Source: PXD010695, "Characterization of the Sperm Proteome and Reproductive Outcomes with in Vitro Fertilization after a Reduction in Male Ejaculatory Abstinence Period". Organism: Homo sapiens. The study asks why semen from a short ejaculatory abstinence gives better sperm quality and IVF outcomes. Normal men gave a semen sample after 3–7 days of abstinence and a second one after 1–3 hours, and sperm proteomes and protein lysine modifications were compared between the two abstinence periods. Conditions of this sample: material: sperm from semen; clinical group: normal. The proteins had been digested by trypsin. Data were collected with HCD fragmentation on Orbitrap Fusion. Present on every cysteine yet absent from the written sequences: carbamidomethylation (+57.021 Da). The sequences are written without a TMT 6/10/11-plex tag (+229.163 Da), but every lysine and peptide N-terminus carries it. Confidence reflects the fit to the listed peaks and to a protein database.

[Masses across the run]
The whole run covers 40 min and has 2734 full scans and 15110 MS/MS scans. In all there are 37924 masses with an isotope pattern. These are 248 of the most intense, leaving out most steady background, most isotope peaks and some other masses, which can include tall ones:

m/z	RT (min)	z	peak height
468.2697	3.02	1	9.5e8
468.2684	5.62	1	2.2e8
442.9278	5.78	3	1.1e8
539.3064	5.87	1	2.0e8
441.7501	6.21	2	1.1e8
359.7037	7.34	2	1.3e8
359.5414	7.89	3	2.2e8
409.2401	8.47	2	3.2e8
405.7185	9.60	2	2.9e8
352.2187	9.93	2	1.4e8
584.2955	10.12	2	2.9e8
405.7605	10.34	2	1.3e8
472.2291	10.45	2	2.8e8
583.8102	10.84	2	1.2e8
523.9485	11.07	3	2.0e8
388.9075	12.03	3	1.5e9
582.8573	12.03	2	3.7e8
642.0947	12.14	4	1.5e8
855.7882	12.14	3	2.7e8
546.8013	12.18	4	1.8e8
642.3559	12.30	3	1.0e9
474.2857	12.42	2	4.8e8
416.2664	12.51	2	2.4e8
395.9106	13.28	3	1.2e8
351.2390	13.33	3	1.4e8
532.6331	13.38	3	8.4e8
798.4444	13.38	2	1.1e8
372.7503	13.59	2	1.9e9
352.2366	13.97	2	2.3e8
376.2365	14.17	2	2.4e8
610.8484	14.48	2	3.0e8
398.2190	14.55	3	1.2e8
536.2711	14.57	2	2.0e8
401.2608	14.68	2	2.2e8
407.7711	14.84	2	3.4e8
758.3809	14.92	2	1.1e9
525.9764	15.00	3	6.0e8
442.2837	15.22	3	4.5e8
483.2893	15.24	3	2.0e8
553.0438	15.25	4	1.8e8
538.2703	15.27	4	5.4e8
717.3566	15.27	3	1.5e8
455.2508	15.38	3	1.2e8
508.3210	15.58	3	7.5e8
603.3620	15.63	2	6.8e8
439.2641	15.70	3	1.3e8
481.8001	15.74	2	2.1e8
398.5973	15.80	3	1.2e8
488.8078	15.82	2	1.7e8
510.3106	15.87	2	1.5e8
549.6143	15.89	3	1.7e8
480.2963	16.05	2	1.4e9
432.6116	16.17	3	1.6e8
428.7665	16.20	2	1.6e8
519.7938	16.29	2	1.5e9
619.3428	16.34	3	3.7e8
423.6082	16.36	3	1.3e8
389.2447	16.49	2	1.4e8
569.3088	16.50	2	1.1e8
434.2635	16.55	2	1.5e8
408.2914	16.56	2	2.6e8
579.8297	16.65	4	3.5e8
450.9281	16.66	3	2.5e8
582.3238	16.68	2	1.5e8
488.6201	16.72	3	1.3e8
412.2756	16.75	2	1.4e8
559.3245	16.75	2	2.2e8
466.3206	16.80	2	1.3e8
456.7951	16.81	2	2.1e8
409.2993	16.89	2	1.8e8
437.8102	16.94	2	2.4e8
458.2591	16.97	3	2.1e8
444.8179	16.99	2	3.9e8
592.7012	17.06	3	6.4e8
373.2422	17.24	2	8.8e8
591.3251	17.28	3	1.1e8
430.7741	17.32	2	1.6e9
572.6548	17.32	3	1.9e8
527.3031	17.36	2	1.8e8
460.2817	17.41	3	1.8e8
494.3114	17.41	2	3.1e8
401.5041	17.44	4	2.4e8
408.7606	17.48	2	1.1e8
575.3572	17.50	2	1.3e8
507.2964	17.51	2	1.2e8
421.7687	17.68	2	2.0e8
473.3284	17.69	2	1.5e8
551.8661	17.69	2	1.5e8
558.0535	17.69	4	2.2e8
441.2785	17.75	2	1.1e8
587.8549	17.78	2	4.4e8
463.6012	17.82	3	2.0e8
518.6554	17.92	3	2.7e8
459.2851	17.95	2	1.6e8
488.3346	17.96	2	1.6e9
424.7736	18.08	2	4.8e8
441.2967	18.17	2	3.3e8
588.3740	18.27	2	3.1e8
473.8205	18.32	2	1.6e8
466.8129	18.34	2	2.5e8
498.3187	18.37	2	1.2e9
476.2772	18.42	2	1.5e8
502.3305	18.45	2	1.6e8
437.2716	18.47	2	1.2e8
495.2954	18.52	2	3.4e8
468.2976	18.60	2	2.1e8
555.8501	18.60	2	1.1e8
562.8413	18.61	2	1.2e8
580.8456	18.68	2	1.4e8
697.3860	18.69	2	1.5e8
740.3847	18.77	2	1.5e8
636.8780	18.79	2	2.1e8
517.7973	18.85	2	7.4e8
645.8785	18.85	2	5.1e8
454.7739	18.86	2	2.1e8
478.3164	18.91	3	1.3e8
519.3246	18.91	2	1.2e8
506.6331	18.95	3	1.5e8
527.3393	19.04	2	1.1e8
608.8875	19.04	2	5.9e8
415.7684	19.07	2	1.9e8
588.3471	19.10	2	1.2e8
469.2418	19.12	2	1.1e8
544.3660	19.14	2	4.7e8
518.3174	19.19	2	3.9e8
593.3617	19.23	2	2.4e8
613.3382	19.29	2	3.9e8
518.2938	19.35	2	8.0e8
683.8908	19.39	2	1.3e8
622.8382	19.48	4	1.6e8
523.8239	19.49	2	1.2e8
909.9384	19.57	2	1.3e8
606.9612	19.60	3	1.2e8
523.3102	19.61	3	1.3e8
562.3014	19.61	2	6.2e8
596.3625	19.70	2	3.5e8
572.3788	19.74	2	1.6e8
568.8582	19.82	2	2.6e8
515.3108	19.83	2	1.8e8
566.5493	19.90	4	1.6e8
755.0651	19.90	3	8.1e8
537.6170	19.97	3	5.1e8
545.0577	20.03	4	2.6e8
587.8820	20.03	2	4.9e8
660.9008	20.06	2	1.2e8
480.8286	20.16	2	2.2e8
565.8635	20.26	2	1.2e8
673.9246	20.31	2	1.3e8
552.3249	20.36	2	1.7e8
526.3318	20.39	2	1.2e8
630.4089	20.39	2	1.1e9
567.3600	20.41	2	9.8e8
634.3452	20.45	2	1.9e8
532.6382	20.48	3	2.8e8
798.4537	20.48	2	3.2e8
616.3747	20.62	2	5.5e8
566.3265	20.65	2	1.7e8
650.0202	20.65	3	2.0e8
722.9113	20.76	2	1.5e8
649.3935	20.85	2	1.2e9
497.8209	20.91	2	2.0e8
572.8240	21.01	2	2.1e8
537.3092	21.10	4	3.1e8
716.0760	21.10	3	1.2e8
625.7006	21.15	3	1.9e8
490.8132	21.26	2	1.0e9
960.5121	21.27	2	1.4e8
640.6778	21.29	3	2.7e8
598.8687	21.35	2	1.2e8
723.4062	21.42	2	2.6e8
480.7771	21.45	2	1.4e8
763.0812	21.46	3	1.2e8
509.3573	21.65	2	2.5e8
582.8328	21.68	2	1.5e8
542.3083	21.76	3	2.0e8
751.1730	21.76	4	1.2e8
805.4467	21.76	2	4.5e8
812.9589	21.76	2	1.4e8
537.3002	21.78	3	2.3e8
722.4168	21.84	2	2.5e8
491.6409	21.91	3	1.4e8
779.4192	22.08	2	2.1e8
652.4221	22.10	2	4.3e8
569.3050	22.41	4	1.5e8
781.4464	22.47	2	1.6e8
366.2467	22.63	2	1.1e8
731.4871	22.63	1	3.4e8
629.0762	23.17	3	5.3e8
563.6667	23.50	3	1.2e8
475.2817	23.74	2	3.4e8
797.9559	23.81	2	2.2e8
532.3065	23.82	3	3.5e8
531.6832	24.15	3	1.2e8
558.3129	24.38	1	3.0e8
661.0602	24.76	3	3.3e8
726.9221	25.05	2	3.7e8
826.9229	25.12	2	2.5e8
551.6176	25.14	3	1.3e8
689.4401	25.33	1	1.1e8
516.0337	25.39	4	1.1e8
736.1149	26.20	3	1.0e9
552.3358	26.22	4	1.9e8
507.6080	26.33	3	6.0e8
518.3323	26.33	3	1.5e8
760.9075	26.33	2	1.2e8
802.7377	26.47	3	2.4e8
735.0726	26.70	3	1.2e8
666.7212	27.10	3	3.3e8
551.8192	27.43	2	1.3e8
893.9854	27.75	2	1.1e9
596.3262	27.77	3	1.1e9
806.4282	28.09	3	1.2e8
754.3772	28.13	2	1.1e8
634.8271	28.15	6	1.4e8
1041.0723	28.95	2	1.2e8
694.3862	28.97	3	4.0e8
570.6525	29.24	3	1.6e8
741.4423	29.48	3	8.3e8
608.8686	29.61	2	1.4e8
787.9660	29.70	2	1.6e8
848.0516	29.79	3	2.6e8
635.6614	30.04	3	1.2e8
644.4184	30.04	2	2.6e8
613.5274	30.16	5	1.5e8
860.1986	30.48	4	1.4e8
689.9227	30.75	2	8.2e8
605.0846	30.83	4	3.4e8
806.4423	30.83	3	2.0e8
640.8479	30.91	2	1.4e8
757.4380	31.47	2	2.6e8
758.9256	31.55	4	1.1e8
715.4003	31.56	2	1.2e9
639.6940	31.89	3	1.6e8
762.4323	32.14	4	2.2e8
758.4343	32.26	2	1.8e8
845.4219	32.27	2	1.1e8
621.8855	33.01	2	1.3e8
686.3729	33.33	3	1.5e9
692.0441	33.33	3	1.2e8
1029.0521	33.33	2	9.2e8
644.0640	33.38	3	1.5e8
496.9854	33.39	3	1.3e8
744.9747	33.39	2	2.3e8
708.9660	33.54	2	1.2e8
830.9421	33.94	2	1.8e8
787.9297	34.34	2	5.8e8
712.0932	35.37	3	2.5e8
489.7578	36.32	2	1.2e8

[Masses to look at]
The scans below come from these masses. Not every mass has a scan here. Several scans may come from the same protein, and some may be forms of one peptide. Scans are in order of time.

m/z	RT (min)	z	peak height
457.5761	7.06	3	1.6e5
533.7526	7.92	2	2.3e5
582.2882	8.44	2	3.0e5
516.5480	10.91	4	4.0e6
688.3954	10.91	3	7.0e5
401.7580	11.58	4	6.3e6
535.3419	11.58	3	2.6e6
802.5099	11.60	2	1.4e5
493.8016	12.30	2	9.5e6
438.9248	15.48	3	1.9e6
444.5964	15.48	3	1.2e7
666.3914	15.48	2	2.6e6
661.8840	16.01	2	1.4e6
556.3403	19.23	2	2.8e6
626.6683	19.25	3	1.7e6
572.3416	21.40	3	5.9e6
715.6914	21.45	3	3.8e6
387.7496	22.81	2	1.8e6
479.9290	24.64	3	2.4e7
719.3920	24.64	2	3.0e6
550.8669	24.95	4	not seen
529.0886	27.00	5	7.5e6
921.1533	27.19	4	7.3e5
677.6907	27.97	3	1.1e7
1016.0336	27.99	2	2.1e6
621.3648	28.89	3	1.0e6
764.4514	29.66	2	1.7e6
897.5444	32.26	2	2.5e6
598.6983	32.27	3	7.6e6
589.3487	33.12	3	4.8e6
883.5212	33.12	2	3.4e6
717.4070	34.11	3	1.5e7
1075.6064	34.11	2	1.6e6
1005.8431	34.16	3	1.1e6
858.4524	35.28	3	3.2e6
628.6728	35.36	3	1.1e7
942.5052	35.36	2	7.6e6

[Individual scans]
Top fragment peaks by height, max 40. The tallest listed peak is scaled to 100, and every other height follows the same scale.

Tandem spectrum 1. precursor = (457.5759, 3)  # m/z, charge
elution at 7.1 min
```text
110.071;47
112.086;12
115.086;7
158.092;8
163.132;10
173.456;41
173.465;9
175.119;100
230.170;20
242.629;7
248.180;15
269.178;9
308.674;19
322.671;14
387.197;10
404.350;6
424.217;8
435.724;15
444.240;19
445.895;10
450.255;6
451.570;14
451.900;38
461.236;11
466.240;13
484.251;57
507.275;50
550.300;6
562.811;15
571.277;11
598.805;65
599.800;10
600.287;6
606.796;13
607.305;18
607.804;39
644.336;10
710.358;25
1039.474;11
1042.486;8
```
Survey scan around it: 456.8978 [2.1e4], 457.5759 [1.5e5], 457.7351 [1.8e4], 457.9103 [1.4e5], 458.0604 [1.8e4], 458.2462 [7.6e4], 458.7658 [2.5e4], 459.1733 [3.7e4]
Candidate: GYGHSRPPDR
Est. probability: 99%
Protein: Serine hydrolase BPHL (BPHL, Q86WA6)
Fragment assignments:
  110.07 imm. H
  112.09 imm. R-NH3
  158.09 y1-NH3
  175.12 y1
  230.17 tag ion
  242.63 y4++
  322.67 b4++
  387.20 y3
  424.22 y7-NH3++
  435.72 b6-NH3++
  444.24 b6++
  450.26 b2
  451.57 parent-H2O+++
  451.90 parent-NH3+++
  461.24 y8++
  466.24 y4-H2O
  484.25 y4
  507.28 b3
  598.81 b9++
  644.34 b4
  710.36 y6-NH3

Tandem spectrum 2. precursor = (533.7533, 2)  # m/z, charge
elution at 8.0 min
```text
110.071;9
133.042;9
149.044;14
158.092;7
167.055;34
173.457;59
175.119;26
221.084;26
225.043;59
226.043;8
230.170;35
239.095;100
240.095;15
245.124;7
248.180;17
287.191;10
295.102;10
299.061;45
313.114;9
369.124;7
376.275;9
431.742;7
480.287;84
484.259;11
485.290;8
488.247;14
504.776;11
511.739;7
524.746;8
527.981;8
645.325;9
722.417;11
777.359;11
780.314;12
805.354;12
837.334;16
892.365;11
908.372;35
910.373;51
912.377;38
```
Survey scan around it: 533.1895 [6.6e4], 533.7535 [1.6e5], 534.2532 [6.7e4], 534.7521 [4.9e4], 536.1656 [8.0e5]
Candidate: GPTCCSR
Est. probability: 75%
Protein: Glypican-3 (GPC3, P51654), if the peptide is right
Fragment assignments:
  133.04 imm. C(cam)
  158.09 y1-NH3
  175.12 y1
  230.17 tag ion
  245.12 y2-NH3
  287.19 b1
  485.29 b3
  524.75 parent-H2O++
  645.33 b4
  777.36 a5
  780.31 y6
  805.35 b5

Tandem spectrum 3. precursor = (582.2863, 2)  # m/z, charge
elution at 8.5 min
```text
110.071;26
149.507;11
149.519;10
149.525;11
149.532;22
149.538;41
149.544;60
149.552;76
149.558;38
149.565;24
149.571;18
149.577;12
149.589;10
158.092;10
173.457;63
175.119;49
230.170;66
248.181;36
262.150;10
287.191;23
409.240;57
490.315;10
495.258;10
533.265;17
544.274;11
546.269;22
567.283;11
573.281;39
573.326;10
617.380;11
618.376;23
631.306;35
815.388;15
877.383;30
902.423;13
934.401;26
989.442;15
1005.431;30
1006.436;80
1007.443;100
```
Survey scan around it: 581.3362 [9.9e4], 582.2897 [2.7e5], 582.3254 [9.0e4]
Candidate: GPCSPSSSR
Est. probability: 99%
Protein: Corneodesmosin (CDSN, Q15517), a common contaminant
Fragment assignments:
  158.09 y1-NH3
  175.12 y1
  230.17 tag ion
  262.15 y2
  287.19 b1
  533.27 y5
  544.27 b3
  573.28 parent-H2O++
  631.31 b4
  815.39 b6
  877.38 y8
  902.42 b7

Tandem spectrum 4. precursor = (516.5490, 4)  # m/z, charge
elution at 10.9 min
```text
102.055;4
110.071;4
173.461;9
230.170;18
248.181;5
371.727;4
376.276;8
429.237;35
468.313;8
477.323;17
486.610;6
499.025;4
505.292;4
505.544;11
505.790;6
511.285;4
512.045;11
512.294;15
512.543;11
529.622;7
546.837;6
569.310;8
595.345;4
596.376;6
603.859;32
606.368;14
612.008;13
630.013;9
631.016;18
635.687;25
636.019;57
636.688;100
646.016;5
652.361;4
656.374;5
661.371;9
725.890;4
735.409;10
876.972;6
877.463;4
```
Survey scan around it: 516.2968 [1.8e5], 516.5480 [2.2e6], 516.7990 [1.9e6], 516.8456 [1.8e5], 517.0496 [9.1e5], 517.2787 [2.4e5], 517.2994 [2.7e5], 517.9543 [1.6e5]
Candidate: RVQEDNKEETK
Est. probability: 99%
Protein: Fibrous sheath-interacting protein 2 (FSIP2, Q5CZC0)
Fragment assignments:
  102.06 imm. E
  230.17 tag ion
  371.73 b4++
  376.28 y1
  429.24 b5++
  468.31 b2-NH3
  477.32 y2
  486.61 b8+++
  512.05 parent-H2O++++
  512.29 parent-NH3++++
  512.54 parent-NH3++++ 13C
  529.62 b9+++
  546.84 y5++
  595.35 y6-NH3++
  596.38 b3-NH3
  603.86 y6++
  606.37 y3
  652.36 y7-H2O++
  656.37 b7-NH3++
  661.37 y7++
  725.89 y8++
  735.41 y4

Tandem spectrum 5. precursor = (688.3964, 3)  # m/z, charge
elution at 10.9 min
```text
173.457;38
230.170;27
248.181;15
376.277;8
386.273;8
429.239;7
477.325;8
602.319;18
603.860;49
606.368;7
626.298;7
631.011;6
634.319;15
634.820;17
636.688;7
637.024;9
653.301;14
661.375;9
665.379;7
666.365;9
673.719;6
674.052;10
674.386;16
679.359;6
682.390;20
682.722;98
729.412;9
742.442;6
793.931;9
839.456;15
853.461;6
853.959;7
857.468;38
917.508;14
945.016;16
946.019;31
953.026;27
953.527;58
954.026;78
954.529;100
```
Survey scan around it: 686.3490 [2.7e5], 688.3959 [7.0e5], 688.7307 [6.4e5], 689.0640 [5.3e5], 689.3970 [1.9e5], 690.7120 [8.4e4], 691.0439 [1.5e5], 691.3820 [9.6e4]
Same neutral mass as scan 4, in a different charge state and at about the same time. Recurring here: scan 4's b5++, y1, y2, y3, y6++ and y7++.
Candidate: RVQEDNKEETK
Est. probability: 99%
Protein: Fibrous sheath-interacting protein 2 (FSIP2, Q5CZC0)
Fragment assignments:
  230.17 tag ion
  376.28 y1
  386.27 b1
  429.24 b5++
  477.33 y2
  603.86 y6++
  606.37 y3
  661.38 y7++
  682.39 parent-H2O+++
  682.72 parent-NH3+++
  729.41 b8++
  742.44 b4
  793.93 b9++
  839.46 y10++
  857.47 b5

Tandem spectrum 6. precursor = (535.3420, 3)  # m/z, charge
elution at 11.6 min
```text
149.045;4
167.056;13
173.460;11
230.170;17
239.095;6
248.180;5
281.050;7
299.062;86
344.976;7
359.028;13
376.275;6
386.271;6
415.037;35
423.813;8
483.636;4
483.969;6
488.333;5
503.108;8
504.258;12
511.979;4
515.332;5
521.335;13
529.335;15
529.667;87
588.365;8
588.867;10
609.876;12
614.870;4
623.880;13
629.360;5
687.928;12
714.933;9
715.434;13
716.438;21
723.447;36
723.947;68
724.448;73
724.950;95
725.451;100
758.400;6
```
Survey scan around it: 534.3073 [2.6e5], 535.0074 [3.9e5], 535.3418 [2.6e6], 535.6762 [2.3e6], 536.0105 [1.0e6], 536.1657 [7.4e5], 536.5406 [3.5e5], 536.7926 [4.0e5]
Candidate: RNEEIKK
Est. probability: 95%
Protein: Enkurin (ENKUR, Q8TC29)
Fragment assignments:
  230.17 tag ion
  376.28 y1
  386.27 b1
  423.81 y3++
  488.33 y4++
  529.34 parent-H2O+++
  529.67 parent-NH3+++
  609.88 y6++
  614.87 b6++
  629.36 b3
  758.40 b4

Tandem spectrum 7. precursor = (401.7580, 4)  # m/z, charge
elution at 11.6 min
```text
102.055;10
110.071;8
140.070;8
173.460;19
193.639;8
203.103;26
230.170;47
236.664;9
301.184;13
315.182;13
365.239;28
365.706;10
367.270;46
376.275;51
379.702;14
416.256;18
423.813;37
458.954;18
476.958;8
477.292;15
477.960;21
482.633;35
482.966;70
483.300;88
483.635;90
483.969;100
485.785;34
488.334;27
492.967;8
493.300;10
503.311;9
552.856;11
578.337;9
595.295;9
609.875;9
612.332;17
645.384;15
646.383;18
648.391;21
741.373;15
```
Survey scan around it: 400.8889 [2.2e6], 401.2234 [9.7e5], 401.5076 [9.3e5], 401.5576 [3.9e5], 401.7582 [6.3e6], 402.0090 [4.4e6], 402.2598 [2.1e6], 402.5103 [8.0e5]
The same neutral mass as scan 6, in a different charge state and at about the same time. Shared peaks include scan 6's y1, y3++, y4++ and y6++.
Candidate: RNEEIKK
Est. probability: 99%
Protein: Enkurin (ENKUR, Q8TC29)
Fragment assignments:
  102.06 imm. E
  193.64 b1++
  230.17 tag ion
  315.18 b3++
  367.27 y2++
  376.28 y1
  379.70 b4++
  423.81 y3++
  488.33 y4++
  552.86 y5++
  609.88 y6++
  612.33 b3-NH3
  741.37 b4-NH3

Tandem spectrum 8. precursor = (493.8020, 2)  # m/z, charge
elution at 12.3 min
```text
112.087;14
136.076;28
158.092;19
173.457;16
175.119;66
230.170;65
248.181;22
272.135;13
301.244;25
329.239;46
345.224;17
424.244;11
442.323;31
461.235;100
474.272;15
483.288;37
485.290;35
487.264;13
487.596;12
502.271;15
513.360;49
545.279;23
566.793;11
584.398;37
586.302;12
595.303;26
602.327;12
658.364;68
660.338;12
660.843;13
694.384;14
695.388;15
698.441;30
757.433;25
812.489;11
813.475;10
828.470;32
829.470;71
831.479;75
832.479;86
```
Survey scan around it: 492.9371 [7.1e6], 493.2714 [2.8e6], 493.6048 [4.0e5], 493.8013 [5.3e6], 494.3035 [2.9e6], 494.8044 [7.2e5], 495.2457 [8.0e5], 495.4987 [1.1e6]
Candidate: VIAANNR
Est. probability: 99%
Protein: Inositol monophosphatase 1 (IMPA1, P29218)
Fragment assignments:
  112.09 imm. R-NH3
  158.09 y1-NH3
  175.12 y1
  230.17 tag ion
  272.14 y2-NH3
  301.24 a1
  329.24 b1
  442.32 b2
  485.29 parent-NH3++
  513.36 b3
  545.28 y5
  584.40 b4
  658.36 y6
  698.44 b5
  812.49 b6

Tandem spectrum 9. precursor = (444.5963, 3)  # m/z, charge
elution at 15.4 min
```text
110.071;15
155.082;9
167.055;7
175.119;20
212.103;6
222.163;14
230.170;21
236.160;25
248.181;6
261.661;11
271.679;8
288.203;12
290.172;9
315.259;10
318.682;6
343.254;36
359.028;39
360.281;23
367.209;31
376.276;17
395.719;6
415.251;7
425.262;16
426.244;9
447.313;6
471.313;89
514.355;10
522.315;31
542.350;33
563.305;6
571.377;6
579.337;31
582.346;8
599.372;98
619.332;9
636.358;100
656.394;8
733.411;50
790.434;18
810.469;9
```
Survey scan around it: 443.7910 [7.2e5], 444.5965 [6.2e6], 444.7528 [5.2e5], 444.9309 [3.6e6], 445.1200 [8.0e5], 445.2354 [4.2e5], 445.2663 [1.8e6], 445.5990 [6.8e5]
Candidate: IQAGPGGPHLR
Est. probability: 99%
Protein: Isoform 2 of Spermatogenesis-associated protein 24 (SPATA24, Q86W54-2)
Fragment assignments:
  110.07 imm. H
  155.08 GP internal
  175.12 y1
  212.10 GPG internal
  230.17 tag ion
  261.66 y4++
  288.20 y2
  290.17 y5++
  315.26 a1
  318.68 y6++
  343.25 b1
  367.21 y7++
  395.72 y8++
  425.26 y3
  471.31 b2
  514.36 a3
  522.32 y4
  542.35 b3
  571.38 a4
  579.34 y5
  582.35 b4-NH3
  599.37 b4
  619.33 y6-NH3
  636.36 y6
  733.41 y7
  790.43 y8
  810.47 b7

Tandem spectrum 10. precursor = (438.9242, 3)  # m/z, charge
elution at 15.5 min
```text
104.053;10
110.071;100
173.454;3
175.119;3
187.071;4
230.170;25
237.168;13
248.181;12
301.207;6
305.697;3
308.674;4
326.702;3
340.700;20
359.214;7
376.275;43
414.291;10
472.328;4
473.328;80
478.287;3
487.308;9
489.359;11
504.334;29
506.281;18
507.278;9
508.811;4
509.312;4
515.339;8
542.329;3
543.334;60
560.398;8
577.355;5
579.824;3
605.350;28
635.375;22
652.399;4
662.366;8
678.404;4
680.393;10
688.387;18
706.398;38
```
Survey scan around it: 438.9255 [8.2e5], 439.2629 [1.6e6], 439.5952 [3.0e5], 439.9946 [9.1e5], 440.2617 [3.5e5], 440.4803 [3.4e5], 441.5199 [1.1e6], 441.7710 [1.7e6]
Candidate: ALEHMQK
Est. probability: 99%
Protein: RING finger protein 17 (RNF17, Q9BXT8)
Fragment assignments:
  104.05 imm. M
  110.07 imm. H
  230.17 tag ion
  301.21 b1
  340.70 b4++
  376.28 y1
  414.29 b2
  487.31 y2-NH3
  504.33 y2
  515.34 a3
  543.33 b3
  635.38 y3
  652.40 a4
  680.39 b4

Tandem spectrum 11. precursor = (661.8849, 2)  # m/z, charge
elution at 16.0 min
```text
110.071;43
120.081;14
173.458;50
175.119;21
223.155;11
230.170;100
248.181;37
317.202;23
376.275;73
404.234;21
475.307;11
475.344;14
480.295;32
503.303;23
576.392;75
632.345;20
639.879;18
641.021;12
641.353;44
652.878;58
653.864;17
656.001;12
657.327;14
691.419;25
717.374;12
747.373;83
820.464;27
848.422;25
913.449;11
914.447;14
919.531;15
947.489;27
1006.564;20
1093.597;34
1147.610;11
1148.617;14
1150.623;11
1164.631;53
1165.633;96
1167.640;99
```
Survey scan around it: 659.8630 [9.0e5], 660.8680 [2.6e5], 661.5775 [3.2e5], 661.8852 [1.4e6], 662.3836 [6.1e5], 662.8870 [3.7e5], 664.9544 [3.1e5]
Candidate: SSVEDTVK
Est. probability: 99%
Protein: Fibrous sheath-interacting protein 2 (FSIP2, Q5CZC0)
Fragment assignments:
  230.17 tag ion
  317.20 b1
  376.28 y1
  404.23 b2
  475.31 a3
  475.34 y2
  503.30 b3
  576.39 y3
  632.35 b4
  652.88 parent-H2O++
  691.42 y4
  747.37 b5
  820.46 y5
  848.42 b6
  919.53 y6
  947.49 b7
  1006.56 y7

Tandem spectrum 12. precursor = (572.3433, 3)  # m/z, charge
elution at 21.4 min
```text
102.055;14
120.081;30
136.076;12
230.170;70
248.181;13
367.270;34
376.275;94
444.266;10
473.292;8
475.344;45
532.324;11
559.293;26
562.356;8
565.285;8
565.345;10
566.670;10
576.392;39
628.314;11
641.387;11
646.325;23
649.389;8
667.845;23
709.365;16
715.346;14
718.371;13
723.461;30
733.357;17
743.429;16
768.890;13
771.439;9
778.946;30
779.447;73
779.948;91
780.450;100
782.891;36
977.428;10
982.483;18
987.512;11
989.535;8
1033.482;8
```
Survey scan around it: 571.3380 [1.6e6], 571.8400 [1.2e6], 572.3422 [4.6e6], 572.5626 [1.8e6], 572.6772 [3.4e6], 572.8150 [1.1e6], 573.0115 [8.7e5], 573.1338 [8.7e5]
Candidate: GFFANTDKK
Est. probability: 98%
Protein: Fibrous sheath-interacting protein 2 (FSIP2, Q5CZC0)
Fragment assignments:
  120.08 imm. F
  230.17 tag ion
  367.27 y2++
  376.28 y1
  532.32 y5++
  566.67 parent-NH3+++
  641.39 y7++
  982.48 b7
Probable second peptide in the scan: VDDSSEDKTEFTVK (4+), giving b2 444.27, y2 475.34, b3 559.29, y3 576.39, b4 646.33, y4 723.46, b5 733.36, b7 977.43

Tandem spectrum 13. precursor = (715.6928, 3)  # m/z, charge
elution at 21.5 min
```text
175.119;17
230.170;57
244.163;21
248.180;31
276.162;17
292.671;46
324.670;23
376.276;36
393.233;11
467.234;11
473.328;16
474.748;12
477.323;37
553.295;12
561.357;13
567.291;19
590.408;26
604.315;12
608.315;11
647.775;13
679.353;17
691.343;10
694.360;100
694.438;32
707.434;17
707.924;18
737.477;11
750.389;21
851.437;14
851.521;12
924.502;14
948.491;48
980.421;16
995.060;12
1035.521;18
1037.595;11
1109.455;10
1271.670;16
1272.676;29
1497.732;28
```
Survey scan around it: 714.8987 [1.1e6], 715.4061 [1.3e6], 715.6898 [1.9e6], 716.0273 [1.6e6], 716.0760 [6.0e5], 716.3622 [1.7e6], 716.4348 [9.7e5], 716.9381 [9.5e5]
Candidate: SATDSCEENANFITK
Est. probability: 99%
Protein: Fibrous sheath-interacting protein 2 (FSIP2, Q5CZC0)
Fragment assignments:
  230.17 tag ion
  376.28 y1
  477.32 y2
  590.41 y3
  604.32 b4
  691.34 b5
  737.48 y4
  851.52 y5
  980.42 b7
  1109.46 b8

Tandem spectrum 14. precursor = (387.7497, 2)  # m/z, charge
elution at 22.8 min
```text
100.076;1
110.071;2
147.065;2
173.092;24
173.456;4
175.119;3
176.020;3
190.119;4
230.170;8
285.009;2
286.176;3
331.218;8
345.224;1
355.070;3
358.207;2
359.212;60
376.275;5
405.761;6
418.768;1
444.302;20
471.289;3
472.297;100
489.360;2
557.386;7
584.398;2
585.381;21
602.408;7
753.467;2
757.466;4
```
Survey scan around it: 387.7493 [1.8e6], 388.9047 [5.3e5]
Candidate: unknown

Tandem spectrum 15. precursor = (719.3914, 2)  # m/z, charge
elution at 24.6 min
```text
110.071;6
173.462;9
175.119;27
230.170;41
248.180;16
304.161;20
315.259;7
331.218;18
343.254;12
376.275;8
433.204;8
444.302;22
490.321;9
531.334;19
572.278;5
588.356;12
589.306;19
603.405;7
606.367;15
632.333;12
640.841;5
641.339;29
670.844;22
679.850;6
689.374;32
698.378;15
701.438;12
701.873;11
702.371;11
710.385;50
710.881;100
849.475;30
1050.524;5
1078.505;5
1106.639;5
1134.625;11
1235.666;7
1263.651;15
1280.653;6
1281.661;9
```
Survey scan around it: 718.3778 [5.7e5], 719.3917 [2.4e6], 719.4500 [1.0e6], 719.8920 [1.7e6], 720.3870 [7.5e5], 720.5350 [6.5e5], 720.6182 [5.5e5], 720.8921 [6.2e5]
Candidate: LFLMDREER
Est. probability: 99%
Protein: Fibrous sheath-interacting protein 2 (FSIP2, Q5CZC0)
Fragment assignments:
  175.12 y1
  230.17 tag ion
  304.16 y2
  315.26 a1
  343.25 b1
  433.20 y3
  490.32 b2
  572.28 y4-NH3
  589.31 y4
  603.41 b3
  632.33 b8++
  710.39 parent-H2O++
  710.88 parent-NH3++
  849.48 b5
  1078.51 y8-NH3
  1134.63 b7
  1235.67 a8
  1263.65 b8

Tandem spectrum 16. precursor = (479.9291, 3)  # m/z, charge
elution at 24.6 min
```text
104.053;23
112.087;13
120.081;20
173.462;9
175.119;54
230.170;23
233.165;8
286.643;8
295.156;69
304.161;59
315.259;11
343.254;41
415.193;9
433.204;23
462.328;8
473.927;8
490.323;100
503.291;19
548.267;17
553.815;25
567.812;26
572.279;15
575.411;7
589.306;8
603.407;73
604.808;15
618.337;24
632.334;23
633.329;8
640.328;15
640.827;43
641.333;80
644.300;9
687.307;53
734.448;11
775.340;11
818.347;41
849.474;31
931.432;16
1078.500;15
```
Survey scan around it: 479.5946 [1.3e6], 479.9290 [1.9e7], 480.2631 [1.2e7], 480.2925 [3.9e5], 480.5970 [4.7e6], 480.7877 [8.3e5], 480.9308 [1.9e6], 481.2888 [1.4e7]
Same neutral mass as scan 15, at another charge and at about the same time. Shared peaks include scan 15's b2, b3, b5, b8++, y1, y2, y3 and y4.
Candidate: LFLMDREER
Est. probability: 99%
Protein: Fibrous sheath-interacting protein 2 (FSIP2, Q5CZC0)
Fragment assignments:
  104.05 imm. M
  112.09 imm. R-NH3
  120.08 imm. F
  175.12 y1
  230.17 tag ion
  286.64 y4-NH3++
  295.16 y4++
  304.16 y2
  315.26 a1
  343.25 b1
  415.19 y3-H2O
  433.20 y3
  462.33 a2
  473.93 parent-H2O+++
  490.32 b2
  503.29 b6++
  548.27 y8++
  567.81 b7++
  572.28 y4-NH3
  575.41 a3
  589.31 y4
  603.41 b3
  632.33 b8++
  687.31 y5-NH3
  734.45 b4
  818.35 y6-NH3
  849.47 b5
  931.43 y7-NH3
  1078.50 y8-NH3

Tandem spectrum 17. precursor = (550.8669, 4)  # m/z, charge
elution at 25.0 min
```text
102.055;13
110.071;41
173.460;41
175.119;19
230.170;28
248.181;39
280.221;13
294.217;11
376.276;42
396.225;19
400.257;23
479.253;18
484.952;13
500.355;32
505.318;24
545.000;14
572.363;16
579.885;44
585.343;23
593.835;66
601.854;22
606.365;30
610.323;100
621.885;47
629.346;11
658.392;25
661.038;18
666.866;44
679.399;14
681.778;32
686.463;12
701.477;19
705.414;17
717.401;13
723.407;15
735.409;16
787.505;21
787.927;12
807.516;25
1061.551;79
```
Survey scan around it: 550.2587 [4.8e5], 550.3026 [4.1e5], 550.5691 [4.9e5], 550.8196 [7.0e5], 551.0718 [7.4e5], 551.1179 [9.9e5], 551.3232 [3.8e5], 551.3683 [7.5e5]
Candidate: KPDITKVELLK
Est. probability: 90%
Protein: Fibrous sheath-interacting protein 2 (FSIP2, Q5CZC0)
Fragment assignments:
  102.06 imm. E
  230.17 tag ion
  294.22 b1++
  376.28 y1
  400.26 b3++
  701.48 y8++
  807.52 y10++

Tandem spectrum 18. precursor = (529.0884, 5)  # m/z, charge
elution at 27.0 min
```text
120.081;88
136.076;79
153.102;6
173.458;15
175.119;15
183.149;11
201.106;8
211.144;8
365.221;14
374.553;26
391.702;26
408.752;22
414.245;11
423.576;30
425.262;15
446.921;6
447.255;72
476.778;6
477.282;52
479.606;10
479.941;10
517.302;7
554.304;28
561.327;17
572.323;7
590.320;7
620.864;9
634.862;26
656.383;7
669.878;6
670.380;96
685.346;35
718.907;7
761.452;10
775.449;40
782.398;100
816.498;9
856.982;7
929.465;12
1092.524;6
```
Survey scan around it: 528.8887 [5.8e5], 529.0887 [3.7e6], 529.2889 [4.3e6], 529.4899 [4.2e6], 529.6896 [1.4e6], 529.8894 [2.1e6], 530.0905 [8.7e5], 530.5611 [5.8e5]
Candidate: NKDHPAFAPLYFPMELHR
Est. probability: 99%
Protein: Heme oxygenase 2 (HMOX2, P30519)
Fragment assignments:
  120.08 imm. F
  136.08 imm. Y
  175.12 y1
  183.15 PL-CO internal
  211.14 PL internal
  374.55 b6+++
  391.70 y6++
  408.75 b3++
  423.58 b7+++
  425.26 y3
  447.26 b8+++
  477.28 b4++
  479.61 b9+++
  479.94 b9+++ 13C
  517.30 b10+++
  554.30 y4
  561.33 b6++
  634.86 b7++
  670.38 b8++
  685.35 y5
  718.91 b9++
  775.45 b10++
  782.40 y6
  816.50 b3
  856.98 b11++
  929.47 y7
  1092.52 y8

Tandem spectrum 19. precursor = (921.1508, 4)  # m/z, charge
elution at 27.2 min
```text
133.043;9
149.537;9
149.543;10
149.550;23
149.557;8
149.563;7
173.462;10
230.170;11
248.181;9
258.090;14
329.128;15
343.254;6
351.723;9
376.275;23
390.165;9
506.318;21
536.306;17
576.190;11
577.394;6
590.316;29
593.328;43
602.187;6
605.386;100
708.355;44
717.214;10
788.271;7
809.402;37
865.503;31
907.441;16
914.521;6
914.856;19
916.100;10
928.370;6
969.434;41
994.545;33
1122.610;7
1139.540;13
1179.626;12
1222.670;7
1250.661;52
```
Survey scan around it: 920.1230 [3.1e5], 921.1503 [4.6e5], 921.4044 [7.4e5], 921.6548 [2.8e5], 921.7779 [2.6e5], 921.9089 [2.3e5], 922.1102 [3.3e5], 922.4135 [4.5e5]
Candidate: LYVPYEQGAPCASCPDNCDDGLCTN[Deamidated]GCK selected as M+1
Est. probability: 90%
Protein: Cysteine-rich secretory protein 3 (CRISP3, P54108)
Fragment assignments:
  133.04 imm. C(cam)
  230.17 tag ion
  258.09 PC internal
  329.13 APC internal
  343.25 b1
  376.28 y1
  390.17 PYE internal
  506.32 b2
  536.31 y2
  576.19 PCASC internal
  577.39 a3
  593.33 y3
  602.19 PDNCD internal
  605.39 b3
  708.36 y4
  717.21 PDNCDD internal
  809.40 y5
  865.50 b5
  928.37 y14++
  969.43 y6
  994.55 b6
  1122.61 b7
  1139.54 y8
  1179.63 b8
  1222.67 a9
  1250.66 b9

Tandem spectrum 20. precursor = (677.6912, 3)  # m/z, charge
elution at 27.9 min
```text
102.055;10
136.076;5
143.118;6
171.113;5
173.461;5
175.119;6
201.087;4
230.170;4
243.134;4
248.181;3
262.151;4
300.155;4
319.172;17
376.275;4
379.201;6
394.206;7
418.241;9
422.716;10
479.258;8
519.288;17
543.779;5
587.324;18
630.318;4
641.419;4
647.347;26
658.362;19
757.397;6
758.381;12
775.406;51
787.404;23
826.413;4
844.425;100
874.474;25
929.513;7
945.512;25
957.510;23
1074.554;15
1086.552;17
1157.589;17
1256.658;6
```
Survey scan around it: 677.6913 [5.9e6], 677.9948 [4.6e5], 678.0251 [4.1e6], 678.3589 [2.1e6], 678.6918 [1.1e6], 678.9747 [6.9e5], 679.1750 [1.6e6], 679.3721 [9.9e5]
Candidate: ELDAEGLEAVQQTVGSR
Est. probability: 99%
Protein: Cilia- and flagella-associated protein 410 (CFAP410, O43822)
Fragment assignments:
  102.06 imm. E
  143.12 GL-CO internal
  171.11 GL internal
  175.12 y1
  201.09 AE internal
  230.17 tag ion
  243.13 LE internal
  262.15 y2
  300.16 LDA internal
  319.17 y3
  379.20 y7-H2O++
  418.24 y4
  519.29 y5
  587.32 b3
  630.32 y6-NH3
  647.35 y6
  658.36 b4
  757.40 y7-H2O
  758.38 y7-NH3
  775.41 y7
  787.40 b5
  826.41 b6-H2O
  844.43 b6
  874.47 y8
  929.51 a7
  945.51 y9
  957.51 b7
  1074.55 y10
  1086.55 b8
  1157.59 b9
  1256.66 b10

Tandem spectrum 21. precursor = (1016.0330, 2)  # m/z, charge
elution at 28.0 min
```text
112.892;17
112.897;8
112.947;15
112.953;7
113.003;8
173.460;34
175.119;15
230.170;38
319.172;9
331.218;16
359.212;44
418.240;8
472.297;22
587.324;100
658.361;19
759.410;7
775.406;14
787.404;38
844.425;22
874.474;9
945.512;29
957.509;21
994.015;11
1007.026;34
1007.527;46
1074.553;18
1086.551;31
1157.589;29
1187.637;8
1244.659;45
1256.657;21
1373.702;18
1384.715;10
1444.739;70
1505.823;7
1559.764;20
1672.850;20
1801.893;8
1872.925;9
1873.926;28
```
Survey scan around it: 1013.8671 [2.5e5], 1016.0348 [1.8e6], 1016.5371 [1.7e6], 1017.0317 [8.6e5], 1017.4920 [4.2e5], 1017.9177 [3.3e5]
Same neutral mass as scan 20, in a different charge state and at about the same time. Recurring here: that scan's b10, y1, y3, y4, y7, y8, y9 and y10.
Candidate: ELDAEGLEAVQQTVGSR
Est. probability: 99%
Protein: Cilia- and flagella-associated protein 410 (CFAP410, O43822)
Fragment assignments:
  175.12 y1
  230.17 tag ion
  319.17 y3
  331.22 a1
  359.21 b1
  418.24 y4
  472.30 b2
  587.32 b3
  658.36 b4
  759.41 a5
  775.41 y7
  787.40 b5
  844.43 b6
  874.47 y8
  945.51 y9
  957.51 b7
  1007.03 parent-H2O++
  1007.53 parent-NH3++
  1074.55 y10
  1086.55 b8
  1157.59 b9
  1187.64 y11
  1244.66 y12
  1256.66 b10
  1373.70 y13
  1384.72 b11
  1444.74 y14
  1559.76 y15
  1672.85 y16

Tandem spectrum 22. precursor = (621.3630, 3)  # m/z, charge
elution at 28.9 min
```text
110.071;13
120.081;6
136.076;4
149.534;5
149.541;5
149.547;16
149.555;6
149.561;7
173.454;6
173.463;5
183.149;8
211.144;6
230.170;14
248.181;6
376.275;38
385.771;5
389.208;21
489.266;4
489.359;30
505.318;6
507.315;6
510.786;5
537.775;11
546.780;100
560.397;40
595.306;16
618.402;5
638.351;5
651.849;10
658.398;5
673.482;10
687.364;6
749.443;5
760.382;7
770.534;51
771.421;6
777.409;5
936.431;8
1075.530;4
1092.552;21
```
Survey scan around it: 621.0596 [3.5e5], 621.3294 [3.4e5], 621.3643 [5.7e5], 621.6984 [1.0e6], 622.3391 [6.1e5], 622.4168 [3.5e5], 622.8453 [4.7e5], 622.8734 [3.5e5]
Candidate: REFDLSDPLALK
Est. probability: 99%
Protein: RIB43A-like with coiled-coils protein 2 (RIBC2, Q9H4K1)
Fragment assignments:
  120.08 imm. F
  183.15 PL-CO internal
  211.14 PL internal
  230.17 tag ion
  376.28 y1
  385.77 y5++
  389.21 b4++
  489.27 b6++
  489.36 y2
  537.78 b7-H2O++
  546.78 b7++
  560.40 y3
  595.31 b8++
  651.85 b9++
  673.48 y4
  687.36 b10++
  760.38 b4-NH3
  770.53 y5
  777.41 b4
  1075.53 b7-NH3
  1092.55 b7

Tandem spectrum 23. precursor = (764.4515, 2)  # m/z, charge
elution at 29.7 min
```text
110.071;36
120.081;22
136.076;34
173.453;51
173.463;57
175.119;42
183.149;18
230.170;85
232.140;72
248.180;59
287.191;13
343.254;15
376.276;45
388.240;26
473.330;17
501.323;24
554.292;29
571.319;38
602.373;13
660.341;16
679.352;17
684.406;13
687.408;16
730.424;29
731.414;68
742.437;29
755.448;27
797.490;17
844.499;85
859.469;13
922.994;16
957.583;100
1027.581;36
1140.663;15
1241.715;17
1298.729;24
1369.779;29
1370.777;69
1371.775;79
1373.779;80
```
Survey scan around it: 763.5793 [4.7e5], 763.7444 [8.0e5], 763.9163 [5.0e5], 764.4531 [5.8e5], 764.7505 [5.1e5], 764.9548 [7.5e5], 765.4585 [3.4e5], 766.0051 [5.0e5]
Candidate: GTITELIPIEGR
Est. probability: 99%
Protein: RING finger protein 17 (RNF17, Q9BXT8)
Fragment assignments:
  175.12 y1
  230.17 tag ion
  232.14 y2
  287.19 b1
  388.24 b2
  473.33 a3
  501.32 b3
  554.29 y5-NH3
  571.32 y5
  602.37 b4
  684.41 y6
  731.41 b5
  755.45 parent-H2O++
  797.49 y7
  844.50 b6
  957.58 b7
  1027.58 y9
  1140.66 y10
  1241.72 y11

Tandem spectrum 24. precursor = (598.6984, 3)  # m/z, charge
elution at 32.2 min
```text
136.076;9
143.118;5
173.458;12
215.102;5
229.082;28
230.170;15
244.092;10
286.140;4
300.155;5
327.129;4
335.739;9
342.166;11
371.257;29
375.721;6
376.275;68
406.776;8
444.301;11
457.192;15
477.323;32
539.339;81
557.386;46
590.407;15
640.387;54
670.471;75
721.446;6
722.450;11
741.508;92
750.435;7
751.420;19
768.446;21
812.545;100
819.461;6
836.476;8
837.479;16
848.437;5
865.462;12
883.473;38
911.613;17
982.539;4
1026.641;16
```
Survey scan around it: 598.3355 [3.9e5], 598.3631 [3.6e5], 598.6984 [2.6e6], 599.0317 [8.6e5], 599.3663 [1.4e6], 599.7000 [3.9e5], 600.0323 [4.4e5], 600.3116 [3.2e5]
Candidate: TLLLAAVDQTYK
Est. probability: 99%
Protein: Fibrous sheath-interacting protein 2 (FSIP2, Q5CZC0)
Fragment assignments:
  136.08 imm. Y
  215.10 VD internal
  230.17 tag ion
  244.09 DQ internal
  286.14 AVD internal
  375.72 y4-H2O++
  376.28 y1
  444.30 b2
  539.34 y2
  557.39 b3
  640.39 y3
  670.47 b4
  741.51 b5
  750.44 y4-H2O
  751.42 y4-NH3
  768.45 y4
  812.55 b6
  865.46 y5-H2O
  883.47 y5
  911.61 b7
  982.54 y6
  1026.64 b8

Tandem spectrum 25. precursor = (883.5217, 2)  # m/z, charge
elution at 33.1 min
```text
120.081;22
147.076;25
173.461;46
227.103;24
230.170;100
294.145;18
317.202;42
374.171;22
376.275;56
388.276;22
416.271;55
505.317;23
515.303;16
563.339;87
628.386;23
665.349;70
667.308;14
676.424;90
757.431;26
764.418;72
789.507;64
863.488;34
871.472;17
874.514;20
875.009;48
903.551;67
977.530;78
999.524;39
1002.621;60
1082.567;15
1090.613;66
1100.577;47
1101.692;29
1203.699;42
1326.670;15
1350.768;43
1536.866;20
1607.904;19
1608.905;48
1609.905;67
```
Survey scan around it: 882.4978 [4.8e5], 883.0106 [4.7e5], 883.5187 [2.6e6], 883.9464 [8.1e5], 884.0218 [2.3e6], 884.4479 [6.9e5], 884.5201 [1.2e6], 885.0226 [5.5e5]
Candidate: SVFLLNVVCEK
Est. probability: 99%
Protein: Fibrous sheath-interacting protein 2 (FSIP2, Q5CZC0)
Fragment assignments:
  120.08 imm. F
  230.17 tag ion
  317.20 b1
  376.28 y1
  388.28 a2
  416.27 b2
  505.32 y2
  563.34 b3
  665.35 y3
  676.42 b4
  764.42 y4
  789.51 b5
  863.49 y5
  874.51 parent-H2O++
  875.01 parent-NH3++
  903.55 b6
  977.53 y6
  1002.62 b7
  1090.61 y7
  1101.69 b8
  1203.70 y8
  1350.77 y9

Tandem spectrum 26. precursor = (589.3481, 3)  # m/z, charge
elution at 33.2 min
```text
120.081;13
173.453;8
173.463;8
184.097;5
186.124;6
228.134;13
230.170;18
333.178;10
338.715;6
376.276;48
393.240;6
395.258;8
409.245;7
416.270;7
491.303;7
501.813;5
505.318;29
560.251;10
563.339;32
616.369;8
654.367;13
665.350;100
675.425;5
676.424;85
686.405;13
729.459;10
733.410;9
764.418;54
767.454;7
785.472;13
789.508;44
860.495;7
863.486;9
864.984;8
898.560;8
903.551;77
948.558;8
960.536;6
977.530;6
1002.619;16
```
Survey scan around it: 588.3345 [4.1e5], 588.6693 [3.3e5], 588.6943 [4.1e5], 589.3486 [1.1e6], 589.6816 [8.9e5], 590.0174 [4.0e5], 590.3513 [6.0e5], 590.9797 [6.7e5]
The same neutral mass as scan 25, at another charge and at about the same time. Recurring here: scan 25's b6, b7, y1, y2, y3, y4, y5 and y6.
Candidate: SVFLLNVVCEK
Est. probability: 99%
Protein: Fibrous sheath-interacting protein 2 (FSIP2, Q5CZC0)
Fragment assignments:
  120.08 imm. F
  228.13 LN internal
  230.17 tag ion
  333.18 y3++
  376.28 y1
  416.27 b2
  505.32 y2
  563.34 b3
  665.35 y3
  676.42 b4
  764.42 y4
  789.51 b5
  863.49 y5
  903.55 b6
  977.53 y6
  1002.62 b7

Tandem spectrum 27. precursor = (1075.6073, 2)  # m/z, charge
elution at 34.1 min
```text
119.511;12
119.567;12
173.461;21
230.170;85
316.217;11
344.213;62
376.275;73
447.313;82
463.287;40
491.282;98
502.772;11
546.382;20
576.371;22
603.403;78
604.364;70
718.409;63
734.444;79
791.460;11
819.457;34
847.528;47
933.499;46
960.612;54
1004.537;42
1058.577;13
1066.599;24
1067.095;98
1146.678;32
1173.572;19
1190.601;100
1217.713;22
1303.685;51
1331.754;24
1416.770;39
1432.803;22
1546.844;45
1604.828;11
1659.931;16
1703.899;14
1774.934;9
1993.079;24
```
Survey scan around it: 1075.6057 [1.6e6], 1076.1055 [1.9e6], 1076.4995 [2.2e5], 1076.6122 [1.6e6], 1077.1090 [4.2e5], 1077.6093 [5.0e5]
Candidate: NFINTNAADIIMGVAK
Est. probability: 99%
Protein: Enkurin (ENKUR, Q8TC29)
Fragment assignments:
  230.17 tag ion
  316.22 a1
  344.21 b1
  376.28 y1
  447.31 y2
  463.29 a2
  491.28 b2
  546.38 y3
  576.37 a3
  603.40 y4
  604.36 b3
  718.41 b4
  734.44 y5
  791.46 a5
  819.46 b5
  847.53 y6
  933.50 b6
  960.61 y7
  1004.54 b7
  1066.60 parent-H2O++
  1067.10 parent-NH3++
  1146.68 y9
  1173.57 b9-NH3
  1190.60 b9
  1217.71 y10
  1303.69 b10
  1331.75 y11
  1416.77 b11
  1432.80 y12
  1546.84 y13
  1604.83 b13
  1659.93 y14
  1703.90 b14
  1774.93 b15

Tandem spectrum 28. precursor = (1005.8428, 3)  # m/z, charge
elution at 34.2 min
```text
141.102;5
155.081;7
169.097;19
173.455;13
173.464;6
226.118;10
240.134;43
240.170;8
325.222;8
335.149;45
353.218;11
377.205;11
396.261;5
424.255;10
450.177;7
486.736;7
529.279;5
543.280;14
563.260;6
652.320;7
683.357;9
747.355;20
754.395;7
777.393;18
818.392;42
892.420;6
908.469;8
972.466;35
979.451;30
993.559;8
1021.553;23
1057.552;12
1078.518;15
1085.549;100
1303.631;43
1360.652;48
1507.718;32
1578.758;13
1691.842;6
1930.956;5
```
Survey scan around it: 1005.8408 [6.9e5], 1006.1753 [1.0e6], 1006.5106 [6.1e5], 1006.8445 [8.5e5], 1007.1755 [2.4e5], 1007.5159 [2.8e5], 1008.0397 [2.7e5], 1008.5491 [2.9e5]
Candidate: M[Oxidation]PGTDAPGIPAALAFGPQVSDTLLDCR
Est. probability: 99%
Protein: Dynactin subunit 1 (DCTN1, Q14203)
Fragment assignments:
  141.10 AP-CO internal
  155.08 PG internal
  169.10 AP internal
  226.12 PQ internal
  240.13 PAA internal
  335.15 y2
  353.22 IPAA internal
  377.21 b1
  424.26 PAALA internal
  450.18 y3
  563.26 y4
  652.32 y11++
  683.36 b5-CH4SO
  747.36 b5
  754.40 b6-CH4SO
  777.39 y6
  818.39 b6
  892.42 y7
  908.47 b8-CH4SO
  972.47 b8
  979.45 y8
  1021.55 b9-CH4SO
  1057.55 a9
  1078.52 y9
  1085.55 b9
  1303.63 y11
  1360.65 y12
  1507.72 y13
  1578.76 y14
  1691.84 y15
  1930.96 y18

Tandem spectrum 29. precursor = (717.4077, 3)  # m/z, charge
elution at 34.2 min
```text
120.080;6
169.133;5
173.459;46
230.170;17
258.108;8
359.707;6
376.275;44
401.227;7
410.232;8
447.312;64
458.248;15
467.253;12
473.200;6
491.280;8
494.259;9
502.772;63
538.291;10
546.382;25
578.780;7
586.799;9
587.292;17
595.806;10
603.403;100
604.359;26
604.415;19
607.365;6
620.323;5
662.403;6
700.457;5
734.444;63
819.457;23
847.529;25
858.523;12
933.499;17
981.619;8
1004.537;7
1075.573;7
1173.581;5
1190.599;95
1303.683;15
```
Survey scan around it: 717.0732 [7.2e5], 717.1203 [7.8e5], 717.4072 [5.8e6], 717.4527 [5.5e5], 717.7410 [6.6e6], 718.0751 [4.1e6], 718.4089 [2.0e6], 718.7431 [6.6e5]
Same neutral mass as scan 27, at another charge and at about the same time. Recurring here: that scan's b9, b10, y1, y2, y3, y4, y5 and y6.
Candidate: NFINTNAADIIMGVAK
Est. probability: 99%
Protein: Enkurin (ENKUR, Q8TC29)
Fragment assignments:
  120.08 imm. F
  230.17 tag ion
  258.11 AAD internal
  376.28 y1
  447.31 y2
  491.28 b2
  546.38 y3
  603.40 y4
  734.44 y5
  819.46 b5
  847.53 y6
  933.50 b6
  1004.54 b7
  1075.57 b8
  1173.58 b9-NH3
  1190.60 b9
  1303.68 b10

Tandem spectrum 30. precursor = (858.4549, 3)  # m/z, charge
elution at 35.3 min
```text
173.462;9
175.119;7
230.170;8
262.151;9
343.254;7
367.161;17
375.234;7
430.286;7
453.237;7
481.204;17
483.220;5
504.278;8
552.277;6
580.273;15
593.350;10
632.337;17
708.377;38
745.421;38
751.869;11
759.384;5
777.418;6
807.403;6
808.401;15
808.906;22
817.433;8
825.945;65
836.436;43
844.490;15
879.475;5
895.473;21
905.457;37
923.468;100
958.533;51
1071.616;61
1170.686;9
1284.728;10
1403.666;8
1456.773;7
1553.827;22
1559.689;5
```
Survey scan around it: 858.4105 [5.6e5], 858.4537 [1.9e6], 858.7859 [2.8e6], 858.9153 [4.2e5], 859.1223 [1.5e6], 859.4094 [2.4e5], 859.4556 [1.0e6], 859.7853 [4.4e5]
Candidate: LSYDQSPPGDNVLNVIQEISR
Est. probability: 99%
Protein: Fibrous sheath-interacting protein 2 (FSIP2, Q5CZC0)
Fragment assignments:
  175.12 y1
  230.17 tag ion
  262.15 y2
  343.25 b1
  367.16 PPGD internal
  375.23 y3
  430.29 b2
  481.20 PPGDN internal
  483.22 PGDNV internal
  504.28 y4
  580.27 PPGDNV internal
  593.35 b3
  632.34 y5
  708.38 b4
  745.42 y6
  777.42 y14++
  817.43 y15-NH3++
  825.95 y15++
  836.44 b5
  844.49 y7
  895.47 a6
  905.46 b6-H2O
  923.47 b6
  958.53 y8
  1071.62 y9
  1170.69 y10
  1284.73 y11
  1403.67 b11
  1456.77 y13
  1553.83 y14

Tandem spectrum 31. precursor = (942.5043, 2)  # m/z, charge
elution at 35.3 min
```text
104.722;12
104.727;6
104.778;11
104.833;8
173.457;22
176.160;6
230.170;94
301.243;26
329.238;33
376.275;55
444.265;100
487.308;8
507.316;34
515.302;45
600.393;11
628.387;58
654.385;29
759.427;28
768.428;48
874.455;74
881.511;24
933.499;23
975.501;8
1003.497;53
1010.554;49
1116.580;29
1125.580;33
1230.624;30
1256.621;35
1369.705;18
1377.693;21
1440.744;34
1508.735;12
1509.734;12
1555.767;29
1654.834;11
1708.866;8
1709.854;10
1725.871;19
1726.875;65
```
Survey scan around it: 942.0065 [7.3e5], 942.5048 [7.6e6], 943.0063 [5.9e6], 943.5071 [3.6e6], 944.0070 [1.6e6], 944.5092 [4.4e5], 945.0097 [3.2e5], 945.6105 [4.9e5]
Candidate: VDALMDEINFMK
Est. probability: 99%
Protein: Keratin, type II cytoskeletal 5 (KRT5, P13647) (or a close relative), a common contaminant
Fragment assignments:
  230.17 tag ion
  301.24 a1
  329.24 b1
  376.28 y1
  444.27 b2
  487.31 a3
  507.32 y2
  515.30 b3
  600.39 a4
  628.39 b4
  654.39 y3
  759.43 b5
  768.43 y4
  874.46 b6
  881.51 y5
  933.50 parent-H2O++
  975.50 a7
  1003.50 b7
  1010.55 y6
  1116.58 b8
  1125.58 y7
  1230.62 b9
  1256.62 y8
  1369.71 y9
  1377.69 b10
  1440.74 y10
  1508.74 b11
  1509.73 b11 13C
  1555.77 y11

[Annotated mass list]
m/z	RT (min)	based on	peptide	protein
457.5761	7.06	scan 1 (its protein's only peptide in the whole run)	GYGHSRPPDR	BPHL (rests on one peptide)
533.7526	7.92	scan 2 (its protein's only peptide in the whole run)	GPTCCSR (uncertain)	GPC3, if the peptide is right (rests on one peptide)
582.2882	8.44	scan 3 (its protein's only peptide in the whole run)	GPCSPSSSR	CDSN, a contaminant (rests on one peptide)
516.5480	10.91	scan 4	RVQEDNKEETK	FSIP2
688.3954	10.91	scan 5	RVQEDNKEETK	FSIP2
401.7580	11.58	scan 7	RNEEIKK	ENKUR
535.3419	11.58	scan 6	RNEEIKK	ENKUR
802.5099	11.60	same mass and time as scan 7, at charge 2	RNEEIKK	ENKUR
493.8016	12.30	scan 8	VIAANNR	IMPA1
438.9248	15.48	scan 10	ALEHMQK	RNF17
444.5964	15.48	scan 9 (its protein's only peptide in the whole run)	IQAGPGGPHLR	SPATA24 (rests on one peptide)
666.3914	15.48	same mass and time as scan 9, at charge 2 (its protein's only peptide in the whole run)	IQAGPGGPHLR	SPATA24 (rests on one peptide)
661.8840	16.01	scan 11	SSVEDTVK	FSIP2
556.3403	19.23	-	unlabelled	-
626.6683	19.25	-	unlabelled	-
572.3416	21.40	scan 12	GFFANTDKK	FSIP2
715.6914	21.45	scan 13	SATDSCEENANFITK	FSIP2
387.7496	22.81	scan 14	unlabelled	-
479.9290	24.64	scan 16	LFLMDREER	FSIP2
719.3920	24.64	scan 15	LFLMDREER	FSIP2
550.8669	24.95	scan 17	KPDITKVELLK	FSIP2
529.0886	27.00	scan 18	NKDHPAFAPLYFPMELHR	HMOX2
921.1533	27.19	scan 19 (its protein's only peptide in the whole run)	LYVPYEQGAPCASCPDNCDDGLCTN[Deamidated]GCK selected as M+1	CRISP3 (rests on one peptide)
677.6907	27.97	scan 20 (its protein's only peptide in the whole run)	ELDAEGLEAVQQTVGSR	CFAP410 (rests on one peptide)
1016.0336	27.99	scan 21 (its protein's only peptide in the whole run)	ELDAEGLEAVQQTVGSR	CFAP410 (rests on one peptide)
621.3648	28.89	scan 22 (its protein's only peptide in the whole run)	REFDLSDPLALK	RIBC2 (rests on one peptide)
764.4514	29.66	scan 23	GTITELIPIEGR	RNF17
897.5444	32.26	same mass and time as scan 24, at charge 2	TLLLAAVDQTYK	FSIP2
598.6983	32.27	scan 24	TLLLAAVDQTYK	FSIP2
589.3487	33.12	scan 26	SVFLLNVVCEK	FSIP2
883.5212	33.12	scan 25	SVFLLNVVCEK	FSIP2
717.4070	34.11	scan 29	NFINTNAADIIMGVAK	ENKUR
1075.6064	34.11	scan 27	NFINTNAADIIMGVAK	ENKUR
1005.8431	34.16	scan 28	M[Oxidation]PGTDAPGIPAALAFGPQVSDTLLDCR	DCTN1
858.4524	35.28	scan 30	LSYDQSPPGDNVLNVIQEISR	FSIP2
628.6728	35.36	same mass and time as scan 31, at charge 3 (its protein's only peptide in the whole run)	VDALMDEINFMK	KRT5 (or a close relative), a contaminant (rests on one peptide)
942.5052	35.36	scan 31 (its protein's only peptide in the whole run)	VDALMDEINFMK	KRT5 (or a close relative), a contaminant (rests on one peptide)

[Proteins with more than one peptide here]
- Scans 4, 5, 11, 12, 13, 15, 16, 17, 24, 25, 26 and 30: 9 peptides of Fibrous sheath-interacting protein 2 (FSIP2, Q5CZC0). These scans cover residues 227-235, 1332-1340, 1544-1554, 2241-2255, 3212-3219, 3749-3759, 4917-4928, 5703-5723 and 6621-6631 of its 6907 residues.
- Scans 6, 7, 27 and 29: 2 peptides of Enkurin (ENKUR, Q8TC29). These scans cover residues 104-119 and 161-167 of its 256 residues.
- Scans 10 and 23: 2 peptides of RING finger protein 17 (RNF17, Q9BXT8). These scans cover residues 171-177 and 483-494 of its 1623 residues.